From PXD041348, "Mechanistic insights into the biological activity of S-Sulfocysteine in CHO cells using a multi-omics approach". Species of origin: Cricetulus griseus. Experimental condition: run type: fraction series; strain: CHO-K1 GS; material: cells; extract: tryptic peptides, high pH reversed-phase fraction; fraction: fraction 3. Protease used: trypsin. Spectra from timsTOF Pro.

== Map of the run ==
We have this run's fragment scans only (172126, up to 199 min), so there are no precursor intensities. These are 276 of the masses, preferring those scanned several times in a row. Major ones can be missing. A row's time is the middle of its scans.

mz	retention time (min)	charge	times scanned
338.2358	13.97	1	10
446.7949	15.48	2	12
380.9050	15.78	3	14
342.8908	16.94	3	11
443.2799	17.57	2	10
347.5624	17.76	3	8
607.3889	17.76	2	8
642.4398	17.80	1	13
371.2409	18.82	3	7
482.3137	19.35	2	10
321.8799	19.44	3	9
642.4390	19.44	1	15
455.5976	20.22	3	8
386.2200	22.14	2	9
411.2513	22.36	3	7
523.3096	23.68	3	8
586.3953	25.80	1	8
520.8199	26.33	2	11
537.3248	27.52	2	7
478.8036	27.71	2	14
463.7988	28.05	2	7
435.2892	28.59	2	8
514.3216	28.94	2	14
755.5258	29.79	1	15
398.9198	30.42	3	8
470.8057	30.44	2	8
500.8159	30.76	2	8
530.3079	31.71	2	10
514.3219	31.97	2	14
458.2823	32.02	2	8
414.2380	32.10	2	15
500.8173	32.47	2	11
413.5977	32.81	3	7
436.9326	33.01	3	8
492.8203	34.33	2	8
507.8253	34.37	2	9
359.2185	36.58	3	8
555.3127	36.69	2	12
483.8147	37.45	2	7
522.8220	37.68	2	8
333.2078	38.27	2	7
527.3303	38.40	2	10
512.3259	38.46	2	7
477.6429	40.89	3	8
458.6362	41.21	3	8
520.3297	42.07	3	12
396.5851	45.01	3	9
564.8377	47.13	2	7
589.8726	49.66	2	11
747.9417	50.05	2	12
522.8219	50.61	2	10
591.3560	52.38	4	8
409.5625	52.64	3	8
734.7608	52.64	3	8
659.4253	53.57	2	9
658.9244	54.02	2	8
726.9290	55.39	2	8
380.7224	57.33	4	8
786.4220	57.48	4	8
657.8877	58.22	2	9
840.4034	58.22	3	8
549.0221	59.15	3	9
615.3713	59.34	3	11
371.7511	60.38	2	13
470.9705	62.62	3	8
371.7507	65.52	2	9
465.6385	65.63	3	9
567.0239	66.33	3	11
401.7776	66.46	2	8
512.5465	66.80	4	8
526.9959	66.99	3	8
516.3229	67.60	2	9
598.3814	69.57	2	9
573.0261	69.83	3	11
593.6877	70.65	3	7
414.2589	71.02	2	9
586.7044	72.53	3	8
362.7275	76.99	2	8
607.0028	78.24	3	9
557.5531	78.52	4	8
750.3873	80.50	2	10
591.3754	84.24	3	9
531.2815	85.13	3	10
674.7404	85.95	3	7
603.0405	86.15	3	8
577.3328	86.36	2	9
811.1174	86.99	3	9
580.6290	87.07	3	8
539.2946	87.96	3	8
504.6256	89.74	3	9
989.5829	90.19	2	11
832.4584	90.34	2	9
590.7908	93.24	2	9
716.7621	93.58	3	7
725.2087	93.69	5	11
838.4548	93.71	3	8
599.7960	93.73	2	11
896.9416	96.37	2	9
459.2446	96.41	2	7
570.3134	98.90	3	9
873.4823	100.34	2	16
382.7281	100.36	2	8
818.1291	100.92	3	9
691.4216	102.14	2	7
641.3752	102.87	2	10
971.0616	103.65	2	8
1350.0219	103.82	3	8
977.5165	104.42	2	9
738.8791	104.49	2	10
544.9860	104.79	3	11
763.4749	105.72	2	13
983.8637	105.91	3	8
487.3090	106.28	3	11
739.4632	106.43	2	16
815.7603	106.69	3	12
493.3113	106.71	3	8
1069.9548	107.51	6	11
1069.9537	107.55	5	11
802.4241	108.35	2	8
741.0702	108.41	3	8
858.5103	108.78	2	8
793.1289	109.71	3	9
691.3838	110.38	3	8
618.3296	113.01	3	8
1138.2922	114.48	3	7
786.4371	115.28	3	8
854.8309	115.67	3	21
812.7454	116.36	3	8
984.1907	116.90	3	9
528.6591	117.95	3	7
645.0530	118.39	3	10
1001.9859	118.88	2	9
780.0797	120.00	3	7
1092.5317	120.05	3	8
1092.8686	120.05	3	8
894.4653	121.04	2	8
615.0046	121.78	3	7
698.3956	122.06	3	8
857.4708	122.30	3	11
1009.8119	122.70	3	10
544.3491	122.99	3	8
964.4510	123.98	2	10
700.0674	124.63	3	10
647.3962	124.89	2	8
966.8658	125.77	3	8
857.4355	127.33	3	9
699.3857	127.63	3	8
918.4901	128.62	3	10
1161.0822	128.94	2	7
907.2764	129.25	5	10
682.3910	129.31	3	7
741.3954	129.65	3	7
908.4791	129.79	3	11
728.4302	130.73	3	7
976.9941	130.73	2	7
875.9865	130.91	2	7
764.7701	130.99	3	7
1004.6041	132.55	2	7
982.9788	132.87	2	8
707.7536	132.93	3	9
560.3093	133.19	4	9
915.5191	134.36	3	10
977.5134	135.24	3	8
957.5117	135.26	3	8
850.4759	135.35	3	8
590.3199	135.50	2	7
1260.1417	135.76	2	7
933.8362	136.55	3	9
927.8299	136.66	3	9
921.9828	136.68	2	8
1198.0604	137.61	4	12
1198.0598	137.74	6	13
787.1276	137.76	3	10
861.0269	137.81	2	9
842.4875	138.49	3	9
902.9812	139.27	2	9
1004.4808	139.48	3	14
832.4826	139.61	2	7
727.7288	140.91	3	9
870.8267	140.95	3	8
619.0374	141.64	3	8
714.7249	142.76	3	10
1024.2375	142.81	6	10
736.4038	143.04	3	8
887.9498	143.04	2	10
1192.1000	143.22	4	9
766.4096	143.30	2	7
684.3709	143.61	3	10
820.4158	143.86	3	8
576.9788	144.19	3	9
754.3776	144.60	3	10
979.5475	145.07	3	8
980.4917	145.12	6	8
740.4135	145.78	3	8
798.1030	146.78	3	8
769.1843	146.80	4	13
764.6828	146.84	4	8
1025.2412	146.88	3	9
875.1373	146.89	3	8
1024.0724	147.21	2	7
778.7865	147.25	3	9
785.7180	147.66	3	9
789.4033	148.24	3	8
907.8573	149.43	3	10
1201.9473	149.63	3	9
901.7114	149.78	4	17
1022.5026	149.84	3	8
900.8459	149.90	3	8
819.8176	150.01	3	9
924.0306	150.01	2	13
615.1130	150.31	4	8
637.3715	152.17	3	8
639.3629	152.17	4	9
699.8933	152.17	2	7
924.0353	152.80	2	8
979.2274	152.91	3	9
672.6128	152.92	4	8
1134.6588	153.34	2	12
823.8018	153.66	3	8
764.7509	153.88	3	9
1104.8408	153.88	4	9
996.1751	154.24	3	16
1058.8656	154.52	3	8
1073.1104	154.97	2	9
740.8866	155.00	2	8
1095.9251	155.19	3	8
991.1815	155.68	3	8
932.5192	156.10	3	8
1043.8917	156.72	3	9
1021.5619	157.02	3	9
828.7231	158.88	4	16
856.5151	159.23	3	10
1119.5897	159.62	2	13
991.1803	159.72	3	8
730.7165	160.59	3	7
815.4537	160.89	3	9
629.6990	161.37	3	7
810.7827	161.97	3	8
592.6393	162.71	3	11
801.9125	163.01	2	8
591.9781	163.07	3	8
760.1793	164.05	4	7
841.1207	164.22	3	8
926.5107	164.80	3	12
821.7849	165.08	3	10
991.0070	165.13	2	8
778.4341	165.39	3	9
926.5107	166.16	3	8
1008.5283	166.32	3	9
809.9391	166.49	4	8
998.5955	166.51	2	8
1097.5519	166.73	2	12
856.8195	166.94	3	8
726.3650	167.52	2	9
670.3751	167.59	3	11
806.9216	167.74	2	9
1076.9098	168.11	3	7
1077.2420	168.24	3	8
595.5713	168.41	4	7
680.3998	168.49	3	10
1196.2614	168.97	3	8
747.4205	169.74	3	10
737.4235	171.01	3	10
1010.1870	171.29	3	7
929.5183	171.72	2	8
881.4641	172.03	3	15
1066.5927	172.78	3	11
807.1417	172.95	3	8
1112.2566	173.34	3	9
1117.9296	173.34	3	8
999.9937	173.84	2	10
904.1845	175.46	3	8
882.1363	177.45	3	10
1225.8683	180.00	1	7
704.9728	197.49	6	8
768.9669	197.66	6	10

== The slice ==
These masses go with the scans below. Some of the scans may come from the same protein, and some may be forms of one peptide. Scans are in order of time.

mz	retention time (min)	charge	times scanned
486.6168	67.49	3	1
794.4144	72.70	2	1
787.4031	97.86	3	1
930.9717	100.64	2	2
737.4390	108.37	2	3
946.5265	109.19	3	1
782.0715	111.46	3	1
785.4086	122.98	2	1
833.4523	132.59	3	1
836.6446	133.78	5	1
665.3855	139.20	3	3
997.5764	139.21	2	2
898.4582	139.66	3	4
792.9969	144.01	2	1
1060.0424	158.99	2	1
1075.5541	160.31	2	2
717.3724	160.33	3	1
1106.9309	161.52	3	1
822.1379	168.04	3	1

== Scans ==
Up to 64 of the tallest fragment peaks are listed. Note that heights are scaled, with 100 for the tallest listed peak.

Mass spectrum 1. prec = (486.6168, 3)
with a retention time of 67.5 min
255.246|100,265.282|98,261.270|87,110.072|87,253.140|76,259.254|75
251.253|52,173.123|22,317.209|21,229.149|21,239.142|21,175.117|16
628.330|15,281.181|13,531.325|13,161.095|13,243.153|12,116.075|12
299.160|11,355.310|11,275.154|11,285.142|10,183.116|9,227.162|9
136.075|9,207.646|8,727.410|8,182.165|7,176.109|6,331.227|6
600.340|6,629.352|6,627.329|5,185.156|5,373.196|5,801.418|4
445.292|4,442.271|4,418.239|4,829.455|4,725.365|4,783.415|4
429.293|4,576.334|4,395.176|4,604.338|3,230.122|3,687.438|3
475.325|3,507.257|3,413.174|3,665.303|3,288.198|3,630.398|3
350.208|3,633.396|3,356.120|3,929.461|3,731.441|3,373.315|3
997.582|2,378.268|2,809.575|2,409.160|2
First choice: [TMTpro]-HGEVTVLSVGR
Est. probability: 0.99
Source protein: RELT-like protein 1 isoform X4 (LOC100773300, A0A9J7J865)
Peak assignments: 110.072 is immonium H, 175.117 is y1, 628.330 is b3, 531.325 is y5, 727.410 is b4, 600.340 is a3, 442.271 is b1, 418.239 is y4, 630.398 is y6, 731.441 is y7

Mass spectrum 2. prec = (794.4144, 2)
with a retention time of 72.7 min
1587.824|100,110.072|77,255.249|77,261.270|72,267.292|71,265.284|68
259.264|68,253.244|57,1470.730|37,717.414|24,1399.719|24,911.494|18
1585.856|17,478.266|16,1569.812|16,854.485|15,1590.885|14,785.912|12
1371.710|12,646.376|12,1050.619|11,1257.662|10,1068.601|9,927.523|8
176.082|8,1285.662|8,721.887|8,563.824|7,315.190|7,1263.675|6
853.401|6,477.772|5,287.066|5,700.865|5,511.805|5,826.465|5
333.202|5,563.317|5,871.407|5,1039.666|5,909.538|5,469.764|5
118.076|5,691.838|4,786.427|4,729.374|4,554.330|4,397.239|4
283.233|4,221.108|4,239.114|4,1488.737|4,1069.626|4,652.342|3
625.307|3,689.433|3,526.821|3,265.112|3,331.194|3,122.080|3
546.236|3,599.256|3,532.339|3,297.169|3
First choice: [TMTpro]-INNAHTIGC[Carbamidomethyl]NAV
Est. probability: 0.99
Source protein: Protein SEC13 homolog (Sec13, G3GX44)
Peak assignments: 1587.824 is parent, 110.072 is immonium H, 1470.730 is b11, 717.414 is b4, 1399.719 is b10, 478.266 is b6^2, 854.485 is b5, 785.912 is parent-NH3^2, 1371.710 is a10, 646.376 is b3, 1050.619 is b7-H2O, 1257.662 is a9, 1068.601 is b7, 1285.662 is b9, 853.401 is y8-H2O, 563.317 is b8^2, 871.407 is y8, 691.838 is b10-NH3^2, 532.339 is b2

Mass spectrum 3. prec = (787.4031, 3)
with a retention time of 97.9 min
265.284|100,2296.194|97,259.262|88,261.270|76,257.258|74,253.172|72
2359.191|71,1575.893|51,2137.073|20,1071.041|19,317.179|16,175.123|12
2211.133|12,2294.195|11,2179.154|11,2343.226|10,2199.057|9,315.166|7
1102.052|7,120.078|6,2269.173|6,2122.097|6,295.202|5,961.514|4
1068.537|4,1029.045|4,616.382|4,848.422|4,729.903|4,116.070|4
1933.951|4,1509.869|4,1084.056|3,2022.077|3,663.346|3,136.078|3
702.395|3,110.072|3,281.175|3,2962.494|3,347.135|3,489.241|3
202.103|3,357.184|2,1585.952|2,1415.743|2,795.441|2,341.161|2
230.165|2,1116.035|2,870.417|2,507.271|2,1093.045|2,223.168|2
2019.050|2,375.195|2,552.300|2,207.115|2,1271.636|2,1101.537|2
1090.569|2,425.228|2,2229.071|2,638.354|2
First choice: [TMTpro]-GWDQGLLGM[Oxidation]C[Carbamidomethyl]EGEK[TMTpro]R
Est. probability: 0.60
Source protein: peptidylprolyl isomerase (Fkbp2, A0A9J7GU62), if the peptide is right
Peak assignments: 2122.097 is b14-CH4SO, 961.514 is b6, 848.422 is b5, 663.346 is b3

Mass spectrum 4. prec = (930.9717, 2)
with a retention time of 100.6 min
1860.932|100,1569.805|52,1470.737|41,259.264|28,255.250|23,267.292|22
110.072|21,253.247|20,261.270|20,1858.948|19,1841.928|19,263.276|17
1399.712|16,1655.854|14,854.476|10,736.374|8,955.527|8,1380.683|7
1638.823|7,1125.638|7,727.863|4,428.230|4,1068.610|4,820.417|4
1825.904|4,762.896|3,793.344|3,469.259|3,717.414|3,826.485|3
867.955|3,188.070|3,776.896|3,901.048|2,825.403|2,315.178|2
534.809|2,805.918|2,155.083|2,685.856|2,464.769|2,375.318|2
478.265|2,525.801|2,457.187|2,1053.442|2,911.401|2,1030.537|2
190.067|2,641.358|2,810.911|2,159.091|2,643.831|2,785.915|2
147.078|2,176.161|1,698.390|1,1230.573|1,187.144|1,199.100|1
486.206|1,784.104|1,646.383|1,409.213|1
Against scan 2, this peptide measures about 273.11 Da heavier. Shared peaks include that scan's b3, b4, b5, b7, b10 and b11.
First choice: [TMTpro]-INNAHTIGC[Carbamidomethyl]NAVSW
Est. probability: 0.99
Source protein: Protein SEC13 homolog (Sec13, G3GX44)
Peak assignments: 1860.932 is parent, 1569.805 is b12, 1470.737 is b11, 110.072 is immonium H, 1399.712 is b10, 854.476 is b5, 955.527 is b6, 1638.823 is b13-H2O, 1125.638 is b8, 1068.610 is b7, 820.417 is b13-NH3^2, 717.414 is b4, 826.485 is a5, 776.896 is b12-NH3^2, 534.809 is b7^2, 525.801 is b7-H2O^2, 159.091 is immonium W, 646.383 is b3

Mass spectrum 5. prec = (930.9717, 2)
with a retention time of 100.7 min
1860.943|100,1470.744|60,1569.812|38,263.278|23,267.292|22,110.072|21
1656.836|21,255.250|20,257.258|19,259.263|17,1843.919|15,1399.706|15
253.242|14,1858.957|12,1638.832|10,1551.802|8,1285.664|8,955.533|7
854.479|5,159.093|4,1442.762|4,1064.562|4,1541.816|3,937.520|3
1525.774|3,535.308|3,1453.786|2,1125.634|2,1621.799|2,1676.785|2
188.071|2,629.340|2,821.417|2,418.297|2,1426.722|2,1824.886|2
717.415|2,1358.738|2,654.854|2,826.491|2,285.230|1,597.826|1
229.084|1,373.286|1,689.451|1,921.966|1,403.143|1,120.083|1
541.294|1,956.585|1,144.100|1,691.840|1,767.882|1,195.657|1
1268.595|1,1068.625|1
Same precursor as scan 4 and at about the same time. Shared peaks include scan 4's b4, b5, b6, b8, b10, b11 and b12.
First choice: [TMTpro]-INNAHTIGC[Carbamidomethyl]NAVSW
Est. probability: 0.99
Source protein: Protein SEC13 homolog (Sec13, G3GX44)
Peak assignments: 1860.943 is parent, 1470.744 is b11, 1569.812 is b12, 110.072 is immonium H, 1656.836 is b13, 1399.706 is b10, 1638.832 is b13-H2O, 1551.802 is b12-H2O, 1285.664 is b9, 955.533 is b6, 854.479 is b5, 159.093 is immonium W, 1541.816 is a12, 937.520 is b6-H2O, 1125.634 is b8, 418.297 is b1, 717.415 is b4, 826.491 is a5, 921.966 is parent-H2O^2, 691.840 is b10-NH3^2

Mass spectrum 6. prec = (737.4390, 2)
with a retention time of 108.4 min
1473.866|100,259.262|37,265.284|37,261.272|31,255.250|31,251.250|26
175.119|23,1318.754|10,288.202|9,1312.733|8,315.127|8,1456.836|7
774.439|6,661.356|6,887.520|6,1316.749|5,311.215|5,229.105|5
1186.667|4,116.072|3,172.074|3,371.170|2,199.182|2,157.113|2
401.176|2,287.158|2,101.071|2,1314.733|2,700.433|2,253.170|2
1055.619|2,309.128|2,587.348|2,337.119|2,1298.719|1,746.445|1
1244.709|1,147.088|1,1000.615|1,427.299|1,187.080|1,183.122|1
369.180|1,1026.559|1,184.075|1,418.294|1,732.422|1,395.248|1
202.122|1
First choice: [TMTpro]-NGGQILIADLR
Est. probability: 0.90
Source protein: Protein SEC13 homolog (Sec13, G3GX44)
Peak assignments: 1473.866 is parent, 175.119 is y1, 288.202 is y2, 774.439 is b5, 661.356 is b4, 887.520 is b6, 1186.667 is b9, 101.071 is immonium Q, 700.433 is y6, 1055.619 is y10, 587.348 is y5, 746.445 is a5, 1000.615 is b7

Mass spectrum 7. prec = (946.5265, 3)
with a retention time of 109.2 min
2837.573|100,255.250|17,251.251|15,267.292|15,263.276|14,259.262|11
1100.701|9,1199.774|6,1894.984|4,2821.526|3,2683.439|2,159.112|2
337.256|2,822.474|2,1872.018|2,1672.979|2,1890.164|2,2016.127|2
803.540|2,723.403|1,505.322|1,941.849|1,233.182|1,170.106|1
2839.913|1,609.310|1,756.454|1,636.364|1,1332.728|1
First choice: [TMTpro]-SLMSVGGTESVNGDVPVTPVK[TMTpro]R
Est. probability: 0.90
Source protein: RELT-like protein 1 isoform X4 (LOC100773300, A0A9J7J865)
Peak assignments: 2837.573 is parent, 1100.701 is y7, 1199.774 is y8, 822.474 is b5, 2016.127 is y17, 803.540 is y4, 723.403 is b4, 505.322 is b2, 636.364 is b3

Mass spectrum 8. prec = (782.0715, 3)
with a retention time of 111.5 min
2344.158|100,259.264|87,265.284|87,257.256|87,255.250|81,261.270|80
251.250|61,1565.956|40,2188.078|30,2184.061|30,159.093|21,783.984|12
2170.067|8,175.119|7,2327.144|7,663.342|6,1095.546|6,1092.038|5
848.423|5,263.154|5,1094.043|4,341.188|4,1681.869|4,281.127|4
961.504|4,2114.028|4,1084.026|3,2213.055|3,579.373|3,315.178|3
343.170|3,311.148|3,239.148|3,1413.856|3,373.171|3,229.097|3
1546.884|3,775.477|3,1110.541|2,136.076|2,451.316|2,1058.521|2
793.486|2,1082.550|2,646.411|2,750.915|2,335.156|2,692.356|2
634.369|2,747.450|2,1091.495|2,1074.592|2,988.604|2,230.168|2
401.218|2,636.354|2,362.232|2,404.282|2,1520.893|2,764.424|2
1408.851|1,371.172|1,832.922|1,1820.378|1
First choice: [TMTpro]-GWDQGLLGMC[Carbamidomethyl]EGEK[TMTpro]R
Est. probability: 0.90
Source protein: peptidylprolyl isomerase (Fkbp2, A0A9J7GU62)
Peak assignments: 159.093 is immonium W, 175.119 is y1, 663.342 is b3, 848.423 is b5, 1681.869 is y12, 961.504 is b6, 775.477 is y4-H2O, 793.486 is y4, 1082.550 is y6, 692.356 is y9^2, 1074.592 is b7, 362.232 is b1, 832.922 is y12-NH3^2

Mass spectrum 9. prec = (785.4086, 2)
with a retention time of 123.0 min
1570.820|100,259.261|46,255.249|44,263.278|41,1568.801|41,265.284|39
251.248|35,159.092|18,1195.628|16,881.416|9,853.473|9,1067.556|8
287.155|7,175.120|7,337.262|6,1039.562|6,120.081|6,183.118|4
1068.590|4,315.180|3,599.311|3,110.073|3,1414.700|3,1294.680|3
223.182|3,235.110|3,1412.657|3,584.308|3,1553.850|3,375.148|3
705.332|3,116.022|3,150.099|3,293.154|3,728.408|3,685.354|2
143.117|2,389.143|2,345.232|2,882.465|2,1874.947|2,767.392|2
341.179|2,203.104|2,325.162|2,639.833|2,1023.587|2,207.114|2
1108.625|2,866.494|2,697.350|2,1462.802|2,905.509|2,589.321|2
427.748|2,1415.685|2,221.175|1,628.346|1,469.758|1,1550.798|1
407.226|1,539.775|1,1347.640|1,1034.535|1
First choice: [TMTpro]-GHEGPVWQVAW
Est. probability: 0.30
Source protein: Protein SEC13 homolog (Sec13, G3GX44), if the peptide is right
Peak assignments: 159.092 is immonium W, 1195.628 is b8, 1067.556 is b7, 1039.562 is a7, 110.073 is immonium H, 1294.680 is b9, 685.354 is b4, 628.346 is b3

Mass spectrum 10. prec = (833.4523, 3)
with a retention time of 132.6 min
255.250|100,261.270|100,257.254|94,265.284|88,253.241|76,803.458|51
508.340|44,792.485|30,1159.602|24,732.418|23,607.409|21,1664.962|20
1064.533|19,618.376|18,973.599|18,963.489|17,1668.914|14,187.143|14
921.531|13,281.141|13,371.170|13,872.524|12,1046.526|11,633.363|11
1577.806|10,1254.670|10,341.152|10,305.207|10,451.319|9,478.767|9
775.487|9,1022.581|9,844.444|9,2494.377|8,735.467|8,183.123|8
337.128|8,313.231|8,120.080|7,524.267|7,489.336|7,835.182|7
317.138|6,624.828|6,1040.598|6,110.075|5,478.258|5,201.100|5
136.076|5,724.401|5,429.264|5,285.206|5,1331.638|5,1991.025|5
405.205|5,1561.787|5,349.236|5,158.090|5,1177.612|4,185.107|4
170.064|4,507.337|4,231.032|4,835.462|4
First choice: [TMTpro]-LAENAC[Carbamidomethyl]TLADLTEGQVGK[TMTpro]
Est. probability: 0.99
Source protein: DNA-directed RNA polymerase III subunit RPC4 (Polr3d, G3GUY1)
Peak assignments: 803.458 is b5, 508.340 is y2, 792.485 is y5, 1159.602 is b8-H2O, 732.418 is b4, 607.409 is y3, 1064.533 is b7, 618.376 is b3, 963.489 is b6, 921.531 is y6, 1046.526 is b7-H2O, 1577.806 is b12, 451.319 is y1, 1022.581 is y7, 735.467 is y4, 489.336 is b2, 1991.025 is b16, 1177.612 is b8

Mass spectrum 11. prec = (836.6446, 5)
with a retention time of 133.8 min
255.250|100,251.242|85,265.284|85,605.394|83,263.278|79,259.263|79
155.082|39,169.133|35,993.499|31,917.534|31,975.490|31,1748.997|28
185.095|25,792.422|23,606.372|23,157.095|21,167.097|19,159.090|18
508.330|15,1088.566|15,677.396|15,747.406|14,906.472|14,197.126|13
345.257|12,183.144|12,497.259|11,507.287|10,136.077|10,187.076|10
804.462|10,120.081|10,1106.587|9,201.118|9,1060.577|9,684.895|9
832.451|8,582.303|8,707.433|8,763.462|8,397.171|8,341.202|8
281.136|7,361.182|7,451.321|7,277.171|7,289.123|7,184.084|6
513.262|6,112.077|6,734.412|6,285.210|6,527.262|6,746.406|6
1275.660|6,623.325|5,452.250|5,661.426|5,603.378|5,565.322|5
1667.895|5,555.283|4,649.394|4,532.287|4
First choice: [TMTpro]-AMVADNSIGEVESPVTPSTPGSPPVSPGPLSPGGTPGK[TMTpro]
Est. probability: 0.90
Source protein: RELT-like protein 1 isoform X4 (LOC100773300, A0A9J7J865)
Peak assignments: 605.394 is y3, 993.499 is b7, 917.534 is y7, 975.490 is b7-H2O, 1748.997 is y16, 792.422 is b5, 606.372 is b3, 1088.566 is b8-H2O, 677.396 is b4, 906.472 is b6, 507.287 is b2, 1106.587 is b8, 684.895 is y12^2, 763.462 is y5, 451.321 is y1, 452.250 is int PGPLS

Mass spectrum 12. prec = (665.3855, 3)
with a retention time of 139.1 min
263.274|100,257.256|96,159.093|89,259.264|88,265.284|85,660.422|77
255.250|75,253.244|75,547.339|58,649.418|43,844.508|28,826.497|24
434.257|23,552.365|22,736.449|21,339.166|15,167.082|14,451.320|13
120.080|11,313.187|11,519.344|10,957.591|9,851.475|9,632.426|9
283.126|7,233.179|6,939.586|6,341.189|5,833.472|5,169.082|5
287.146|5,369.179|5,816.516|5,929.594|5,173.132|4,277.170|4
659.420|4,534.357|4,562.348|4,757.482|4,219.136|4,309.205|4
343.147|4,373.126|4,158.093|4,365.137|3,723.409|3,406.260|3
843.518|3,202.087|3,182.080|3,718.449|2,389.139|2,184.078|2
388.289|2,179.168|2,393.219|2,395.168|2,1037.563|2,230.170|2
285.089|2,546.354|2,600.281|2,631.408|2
First choice: [TMTpro]-EILPSIWDSPTK[TMTpro]
Est. probability: 0.99
Source protein: Dolichyl-phosphate beta-glucosyltransferase (Alg5, A0A8C2MKH8)
Peak assignments: 159.093 is immonium W, 660.422 is b3, 547.339 is b2, 649.418 is y3, 844.508 is b5, 826.497 is b5-H2O, 434.257 is b1, 552.365 is y2, 736.449 is y4, 451.320 is y1, 519.344 is a2, 957.591 is b6, 851.475 is y5, 632.426 is a3, 939.586 is b6-H2O, 833.472 is y5-H2O, 816.516 is a5, 929.594 is a6, 534.357 is y2-H2O, 757.482 is b4, 406.260 is a1, 1037.563 is y6, 631.408 is y3-H2O

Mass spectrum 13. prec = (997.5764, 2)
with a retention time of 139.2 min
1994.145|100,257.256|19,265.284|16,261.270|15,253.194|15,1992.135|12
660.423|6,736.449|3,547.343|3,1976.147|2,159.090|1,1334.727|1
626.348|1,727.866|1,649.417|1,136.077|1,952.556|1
The same neutral mass as scan 12, in a different charge state and at about the same time. Recurring here: scan 12's b2, b3, y3 and y4.
First choice: [TMTpro]-EILPSIWDSPTK[TMTpro]
Est. probability: 0.90
Source protein: Dolichyl-phosphate beta-glucosyltransferase (Alg5, A0A8C2MKH8)
Peak assignments: 1994.145 is parent, 660.423 is b3, 736.449 is y4, 547.343 is b2, 159.090 is immonium W, 1334.727 is y9, 649.417 is y3

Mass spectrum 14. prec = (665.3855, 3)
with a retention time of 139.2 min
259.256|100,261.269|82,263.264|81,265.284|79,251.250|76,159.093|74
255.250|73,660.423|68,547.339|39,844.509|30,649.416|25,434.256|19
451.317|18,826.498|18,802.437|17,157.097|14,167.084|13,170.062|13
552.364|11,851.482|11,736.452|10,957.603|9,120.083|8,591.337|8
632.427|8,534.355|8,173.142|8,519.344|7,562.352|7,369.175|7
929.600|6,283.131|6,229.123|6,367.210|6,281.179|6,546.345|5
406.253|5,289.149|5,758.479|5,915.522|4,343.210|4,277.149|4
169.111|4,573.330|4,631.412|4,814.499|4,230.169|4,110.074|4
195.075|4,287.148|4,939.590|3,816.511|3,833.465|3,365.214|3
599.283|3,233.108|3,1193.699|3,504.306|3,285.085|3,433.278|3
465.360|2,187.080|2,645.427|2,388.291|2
Same precursor as scan 12 and at about the same time. The peaks in common include that scan's b3, b5, b6, y1, y2, y3, y4 and y5.
First choice: [TMTpro]-EILPSIWDSPTK[TMTpro]
Est. probability: 0.99
Source protein: Dolichyl-phosphate beta-glucosyltransferase (Alg5, A0A8C2MKH8)
Peak assignments: 159.093 is immonium W, 660.423 is b3, 547.339 is b2, 844.509 is b5, 649.416 is y3, 434.256 is b1, 451.317 is y1, 826.498 is b5-H2O, 552.364 is y2, 851.482 is y5, 736.452 is y4, 957.603 is b6, 632.427 is a3, 534.355 is y2-H2O, 519.344 is a2, 929.600 is a6, 631.412 is y3-H2O, 939.590 is b6-H2O, 816.511 is a5, 833.465 is y5-H2O, 599.283 is int PSIWD

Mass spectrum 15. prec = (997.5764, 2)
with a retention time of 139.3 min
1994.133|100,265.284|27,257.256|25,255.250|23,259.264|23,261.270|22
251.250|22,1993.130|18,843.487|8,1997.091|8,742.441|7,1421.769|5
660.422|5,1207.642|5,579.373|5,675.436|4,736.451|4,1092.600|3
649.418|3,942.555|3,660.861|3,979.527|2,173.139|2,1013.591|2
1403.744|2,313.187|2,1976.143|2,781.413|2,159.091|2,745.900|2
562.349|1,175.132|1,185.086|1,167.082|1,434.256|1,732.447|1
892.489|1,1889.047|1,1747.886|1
The same precursor as scan 13 and at about the same time. Shared peaks include scan 13's b3, y3 and y4.
First choice: [TMTpro]-EILPSIWDSPTK[TMTpro]
Est. probability: 0.90
Source protein: Dolichyl-phosphate beta-glucosyltransferase (Alg5, A0A8C2MKH8)
Peak assignments: 1994.133 is parent, 660.422 is b3, 736.451 is y4, 649.418 is y3, 159.091 is immonium W, 434.256 is b1

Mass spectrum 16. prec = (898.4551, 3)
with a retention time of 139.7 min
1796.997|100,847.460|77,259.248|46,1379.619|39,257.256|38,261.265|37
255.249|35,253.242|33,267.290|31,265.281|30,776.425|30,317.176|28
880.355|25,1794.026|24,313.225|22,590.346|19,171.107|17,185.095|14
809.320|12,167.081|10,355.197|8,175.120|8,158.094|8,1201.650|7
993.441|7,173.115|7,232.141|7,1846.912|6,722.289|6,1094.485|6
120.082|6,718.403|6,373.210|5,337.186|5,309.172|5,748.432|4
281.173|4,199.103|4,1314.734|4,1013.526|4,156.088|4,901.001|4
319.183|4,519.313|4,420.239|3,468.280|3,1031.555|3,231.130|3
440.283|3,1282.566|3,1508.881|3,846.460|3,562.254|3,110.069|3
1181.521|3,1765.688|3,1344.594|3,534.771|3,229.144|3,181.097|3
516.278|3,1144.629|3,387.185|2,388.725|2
First choice: [TMTpro]-DVAWAPSIGLPTSTIASC[Carbamidomethyl]SQDGR
Est. probability: 0.99
Source protein: Protein SEC13 homolog (Sec13, G3GX44)
Peak assignments: 847.460 is b5, 1379.619 is y13, 776.425 is b4, 880.355 is y8, 590.346 is b3, 809.320 is y7, 355.197 is int PSIG, 175.120 is y1, 158.094 is y1-NH3, 1201.650 is b9, 993.441 is y9, 232.141 is y2, 1846.912 is y18, 722.289 is y6, 1094.485 is y10, 373.210 is int STIA, 748.432 is a4, 1314.734 is b10, 1013.526 is b7-H2O, 519.313 is b2, 420.239 is b1, 468.280 is int PSIGL, 1031.555 is b7, 1282.566 is y12, 562.254 is y5, 1181.521 is y11, 1144.629 is b8, 387.185 is int PTST

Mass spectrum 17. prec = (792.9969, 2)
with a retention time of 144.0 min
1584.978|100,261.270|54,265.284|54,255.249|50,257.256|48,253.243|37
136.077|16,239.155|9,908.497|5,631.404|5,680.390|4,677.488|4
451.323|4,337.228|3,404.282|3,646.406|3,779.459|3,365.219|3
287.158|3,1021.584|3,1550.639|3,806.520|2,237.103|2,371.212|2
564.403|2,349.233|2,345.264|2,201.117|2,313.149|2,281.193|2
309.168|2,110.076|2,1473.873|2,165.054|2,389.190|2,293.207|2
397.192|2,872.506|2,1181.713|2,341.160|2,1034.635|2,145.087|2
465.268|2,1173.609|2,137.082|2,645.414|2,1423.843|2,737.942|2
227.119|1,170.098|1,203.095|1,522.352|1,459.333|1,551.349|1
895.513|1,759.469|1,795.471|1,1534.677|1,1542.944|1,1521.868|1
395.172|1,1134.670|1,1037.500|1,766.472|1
First choice: [TMTpro]-VFEVELLK[TMTpro]
Est. probability: 0.90
Source protein: peptidylprolyl isomerase (Fkbp2, A0A9J7GU62)
Peak assignments: 1584.978 is parent, 908.497 is b5, 680.390 is b3, 677.488 is y3, 451.323 is y1, 404.282 is b1, 779.459 is b4, 1021.584 is b6, 806.520 is y4, 564.403 is y2, 1181.713 is y7, 1034.635 is y6, 551.349 is b2, 1134.670 is b7

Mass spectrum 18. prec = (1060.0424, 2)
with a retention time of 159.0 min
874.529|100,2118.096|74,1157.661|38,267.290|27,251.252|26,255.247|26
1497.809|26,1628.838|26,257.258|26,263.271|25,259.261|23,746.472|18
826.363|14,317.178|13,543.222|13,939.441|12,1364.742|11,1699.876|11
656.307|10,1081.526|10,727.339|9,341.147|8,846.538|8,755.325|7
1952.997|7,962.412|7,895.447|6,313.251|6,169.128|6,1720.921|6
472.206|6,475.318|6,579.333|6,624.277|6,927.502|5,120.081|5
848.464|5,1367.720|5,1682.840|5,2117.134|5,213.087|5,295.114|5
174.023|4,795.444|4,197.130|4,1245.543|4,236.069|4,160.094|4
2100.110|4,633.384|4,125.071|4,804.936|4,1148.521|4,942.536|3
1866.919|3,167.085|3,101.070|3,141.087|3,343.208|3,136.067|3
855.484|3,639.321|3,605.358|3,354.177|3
First choice: [TMTpro]-GLSALQPWPDQMAIAC[Carbamidomethyl]G
Est. probability: 0.90
Source protein: Dolichyl-phosphate beta-glucosyltransferase (Alg5, A0A8C2MKH8)
Peak assignments: 874.529 is b6, 1157.661 is b8, 1497.809 is b11, 1628.838 is b12, 746.472 is b5, 543.222 is int PDQMA, 1699.876 is b13, 656.307 is int PDQMAI, 341.147 is int PDQ, 846.538 is a6, 962.412 is y9, 475.318 is b2, 624.277 is int PWPDQ, 1682.840 is b13-NH3, 1245.543 is y11, 236.069 is y2, 633.384 is b4, 101.070 is immonium Q

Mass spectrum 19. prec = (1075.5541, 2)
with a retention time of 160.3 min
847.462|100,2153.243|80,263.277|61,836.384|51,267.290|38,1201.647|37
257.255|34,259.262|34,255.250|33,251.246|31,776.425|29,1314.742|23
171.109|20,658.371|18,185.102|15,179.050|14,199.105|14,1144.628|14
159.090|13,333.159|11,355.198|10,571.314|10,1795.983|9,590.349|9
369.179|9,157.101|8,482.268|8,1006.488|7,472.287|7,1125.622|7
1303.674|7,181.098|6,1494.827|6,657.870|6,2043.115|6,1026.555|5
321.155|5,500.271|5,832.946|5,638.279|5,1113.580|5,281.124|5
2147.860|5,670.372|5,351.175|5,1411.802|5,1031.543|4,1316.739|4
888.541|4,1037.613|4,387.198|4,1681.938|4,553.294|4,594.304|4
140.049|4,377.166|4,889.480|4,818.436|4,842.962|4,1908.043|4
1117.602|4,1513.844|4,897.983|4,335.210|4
Against scan 16, the neutral mass is about 543.25 Da lighter. Shared peaks include scan 16's b3, b4, b5, b7, b8, b9 and b10. Moved by the same mass: scan 16's y11 to 638.279 (y6 here), y13 to 836.384 (y8 here), y18 to 1303.674 (y13 here).
First choice: [TMTpro]-DVAWAPSIGLPTSTIASC[Carbamidomethyl]
Est. probability: 0.99
Source protein: Protein SEC13 homolog (Sec13, G3GX44)
Peak assignments: 847.462 is b5, 836.384 is y8, 1201.647 is b9, 776.425 is b4, 1314.742 is b10, 179.050 is y1, 1144.628 is b8, 159.090 is immonium W, 355.198 is int PSIG, 1795.983 is b15-H2O, 590.349 is b3, 1006.488 is y10, 1303.674 is y13, 1494.827 is b12-H2O, 500.271 is int PTSTI, 638.279 is y6, 1411.802 is b11, 1031.543 is b7

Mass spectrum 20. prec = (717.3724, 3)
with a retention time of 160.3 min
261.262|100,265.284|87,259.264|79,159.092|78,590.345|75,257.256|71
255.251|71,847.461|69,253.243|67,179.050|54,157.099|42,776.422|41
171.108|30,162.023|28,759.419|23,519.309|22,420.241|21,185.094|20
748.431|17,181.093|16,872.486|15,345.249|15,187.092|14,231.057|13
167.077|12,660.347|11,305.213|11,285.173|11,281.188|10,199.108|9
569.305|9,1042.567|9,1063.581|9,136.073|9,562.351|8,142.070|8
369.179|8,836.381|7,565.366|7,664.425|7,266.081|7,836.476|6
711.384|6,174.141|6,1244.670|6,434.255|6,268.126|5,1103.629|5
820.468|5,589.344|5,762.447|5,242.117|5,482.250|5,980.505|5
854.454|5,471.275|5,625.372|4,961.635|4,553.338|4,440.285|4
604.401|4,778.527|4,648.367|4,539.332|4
The same neutral mass as scan 19, at another charge and at about the same time. Shared peaks include that scan's b3, b4, b5, y1 and y8.
First choice: [TMTpro]-DVAWAPSIGLPTSTIASC[Carbamidomethyl]
Est. probability: 0.90
Source protein: Protein SEC13 homolog (Sec13, G3GX44)
Peak assignments: 159.092 is immonium W, 590.345 is b3, 847.461 is b5, 179.050 is y1, 776.422 is b4, 519.309 is b2, 420.241 is b1, 748.431 is a4, 305.213 is intact tag, 562.351 is a3, 836.381 is y8, 266.081 is y2

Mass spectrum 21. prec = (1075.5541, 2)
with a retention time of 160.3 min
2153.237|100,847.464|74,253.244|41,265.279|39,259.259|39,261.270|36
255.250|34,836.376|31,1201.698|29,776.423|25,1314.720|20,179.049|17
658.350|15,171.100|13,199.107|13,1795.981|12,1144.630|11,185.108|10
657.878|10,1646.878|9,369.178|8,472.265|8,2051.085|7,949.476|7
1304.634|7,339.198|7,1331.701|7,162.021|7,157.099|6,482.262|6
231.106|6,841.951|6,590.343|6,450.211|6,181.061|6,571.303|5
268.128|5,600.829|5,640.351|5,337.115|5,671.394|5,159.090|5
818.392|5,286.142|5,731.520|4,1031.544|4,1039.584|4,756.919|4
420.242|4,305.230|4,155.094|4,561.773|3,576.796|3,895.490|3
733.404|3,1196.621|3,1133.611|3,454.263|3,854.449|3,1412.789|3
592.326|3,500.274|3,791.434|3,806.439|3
The same precursor as scan 19 and at about the same time. Shared peaks include that scan's b3, b4, b5, b7, b8, b10, y1 and y8.
First choice: [TMTpro]-DVAWAPSIGLPTSTIASC[Carbamidomethyl]
Est. probability: 0.99
Source protein: Protein SEC13 homolog (Sec13, G3GX44)
Peak assignments: 847.464 is b5, 836.376 is y8, 776.423 is b4, 1314.720 is b10, 179.049 is y1, 1795.981 is b15-H2O, 1144.630 is b8, 949.476 is y9, 590.343 is b3, 571.303 is int PTSTIA, 337.115 is y3, 159.090 is immonium W, 1031.544 is b7, 420.242 is b1

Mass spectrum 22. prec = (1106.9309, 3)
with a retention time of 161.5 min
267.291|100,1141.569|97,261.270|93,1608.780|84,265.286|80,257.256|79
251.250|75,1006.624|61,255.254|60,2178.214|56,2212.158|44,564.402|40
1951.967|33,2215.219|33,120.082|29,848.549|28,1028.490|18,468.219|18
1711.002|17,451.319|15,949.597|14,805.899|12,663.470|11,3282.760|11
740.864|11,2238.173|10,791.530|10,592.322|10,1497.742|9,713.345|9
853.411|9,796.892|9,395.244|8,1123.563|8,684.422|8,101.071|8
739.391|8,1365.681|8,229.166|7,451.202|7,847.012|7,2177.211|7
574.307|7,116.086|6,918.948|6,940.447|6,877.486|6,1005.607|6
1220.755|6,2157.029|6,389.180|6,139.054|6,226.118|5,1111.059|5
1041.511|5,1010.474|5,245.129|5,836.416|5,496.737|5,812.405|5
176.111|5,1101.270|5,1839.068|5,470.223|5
First choice: [TMTpro]-GTEFDSSLPQNQPFVFTLGTGQVIK[TMTpro]
Est. probability: 0.99
Source protein: peptidylprolyl isomerase (Fkbp2, A0A9J7GU62)
Peak assignments: 1141.569 is b8, 1608.780 is b12, 1006.624 is y7, 2178.214 is y17, 564.402 is y2, 1951.967 is b15, 120.082 is immonium F, 848.549 is y5, 1028.490 is b7, 468.219 is int PQNQ, 1711.002 is y13, 451.319 is y1, 949.597 is y6, 663.470 is y3, 791.530 is y4, 592.322 is b3, 1123.563 is b8-H2O, 101.071 is immonium Q, 739.391 is b4, 847.012 is y13-H2O^2, 574.307 is b3-H2O, 1220.755 is y9, 226.118 is int PQ, 1010.474 is b7-H2O, 245.129 is int PF, 836.416 is b5-H2O, 1839.068 is y14

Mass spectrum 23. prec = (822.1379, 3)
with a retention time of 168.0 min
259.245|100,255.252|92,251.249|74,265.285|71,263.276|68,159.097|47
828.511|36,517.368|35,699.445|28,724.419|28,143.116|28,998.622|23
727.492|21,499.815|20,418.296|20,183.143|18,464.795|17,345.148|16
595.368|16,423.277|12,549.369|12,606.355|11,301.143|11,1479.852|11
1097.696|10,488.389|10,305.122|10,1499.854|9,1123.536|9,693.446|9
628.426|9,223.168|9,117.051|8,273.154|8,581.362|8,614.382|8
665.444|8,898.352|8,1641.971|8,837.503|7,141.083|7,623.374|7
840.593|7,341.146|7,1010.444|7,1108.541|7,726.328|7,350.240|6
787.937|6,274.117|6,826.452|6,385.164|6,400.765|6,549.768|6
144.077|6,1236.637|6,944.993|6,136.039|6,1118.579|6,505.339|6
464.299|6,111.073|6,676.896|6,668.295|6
First choice: [TMTpro]-IPIAEVAVNWTEIEGSK[TMTpro]
Est. probability: 0.90
Source protein: Dolichyl-phosphate beta-glucosyltransferase (Alg5, A0A8C2MKH8)
Peak assignments: 828.511 is b5, 724.419 is y4, 998.622 is b7, 418.296 is b1, 595.368 is y3, 1097.696 is b8, 628.426 is b3, 837.503 is y5, 1236.637 is y8-NH3

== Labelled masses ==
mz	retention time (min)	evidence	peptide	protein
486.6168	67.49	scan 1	[TMTpro]-HGEVTVLSVGR	RELT-like protein 1 isoform X4 (A0A9J7J865)
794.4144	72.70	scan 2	[TMTpro]-INNAHTIGC[Carbamidomethyl]NAV	Sec13
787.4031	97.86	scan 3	[TMTpro]-GWDQGLLGM[Oxidation]C[Carbamidomethyl]EGEK[TMTpro]R (uncertain)	Fkbp2, if the peptide is right
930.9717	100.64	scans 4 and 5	[TMTpro]-INNAHTIGC[Carbamidomethyl]NAVSW	Sec13
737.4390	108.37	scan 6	[TMTpro]-NGGQILIADLR	Sec13
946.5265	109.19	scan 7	[TMTpro]-SLMSVGGTESVNGDVPVTPVK[TMTpro]R	RELT-like protein 1 isoform X4 (A0A9J7J865)
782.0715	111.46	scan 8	[TMTpro]-GWDQGLLGMC[Carbamidomethyl]EGEK[TMTpro]R	Fkbp2
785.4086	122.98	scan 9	[TMTpro]-GHEGPVWQVAW (only a guess)	Sec13, if the peptide is right
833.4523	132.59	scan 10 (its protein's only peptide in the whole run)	[TMTpro]-LAENAC[Carbamidomethyl]TLADLTEGQVGK[TMTpro]	Polr3d (rests on one peptide)
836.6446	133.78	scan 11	[TMTpro]-AMVADNSIGEVESPVTPSTPGSPPVSPGPLSPGGTPGK[TMTpro]	RELT-like protein 1 isoform X4 (A0A9J7J865)
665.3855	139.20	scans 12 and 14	[TMTpro]-EILPSIWDSPTK[TMTpro]	Alg5
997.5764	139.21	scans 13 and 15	[TMTpro]-EILPSIWDSPTK[TMTpro]	Alg5
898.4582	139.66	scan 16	[TMTpro]-DVAWAPSIGLPTSTIASC[Carbamidomethyl]SQDGR	Sec13
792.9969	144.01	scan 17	[TMTpro]-VFEVELLK[TMTpro]	Fkbp2
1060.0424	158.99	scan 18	[TMTpro]-GLSALQPWPDQMAIAC[Carbamidomethyl]G	Alg5
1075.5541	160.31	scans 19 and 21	[TMTpro]-DVAWAPSIGLPTSTIASC[Carbamidomethyl]	Sec13
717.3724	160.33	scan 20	[TMTpro]-DVAWAPSIGLPTSTIASC[Carbamidomethyl]	Sec13
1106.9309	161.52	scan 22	[TMTpro]-GTEFDSSLPQNQPFVFTLGTGQVIK[TMTpro]	Fkbp2
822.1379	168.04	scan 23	[TMTpro]-IPIAEVAVNWTEIEGSK[TMTpro]	Alg5

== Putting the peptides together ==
- Scans 1, 7 and 11: 3 peptides of RELT-like protein 1 isoform X4 (LOC100773300, A0A9J7J865). These scans cover residues 137-174, 218-228 and 245-266 of its 272 residues.
- Scans 2, 4, 5, 6, 16, 19, 20 and 21: 5 peptides of Protein SEC13 homolog (Sec13, G3GX44). These scans cover residues 44-54, 145-158 and 217-239 of its 322 residues. Scan 9 may belong here too.
- Scans 8, 17 and 22: 3 peptides of peptidylprolyl isomerase (Fkbp2, A0A9J7GU62). These scans cover residues 251-290 and 316-323 of its 330 residues. Scan 3 may belong here too.
- Scans 12, 13, 14, 15, 18 and 23: 3 peptides of Dolichyl-phosphate beta-glucosyltransferase (Alg5, A0A8C2MKH8). These scans cover residues 54-65, 179-195 and 273-289 of its 324 residues.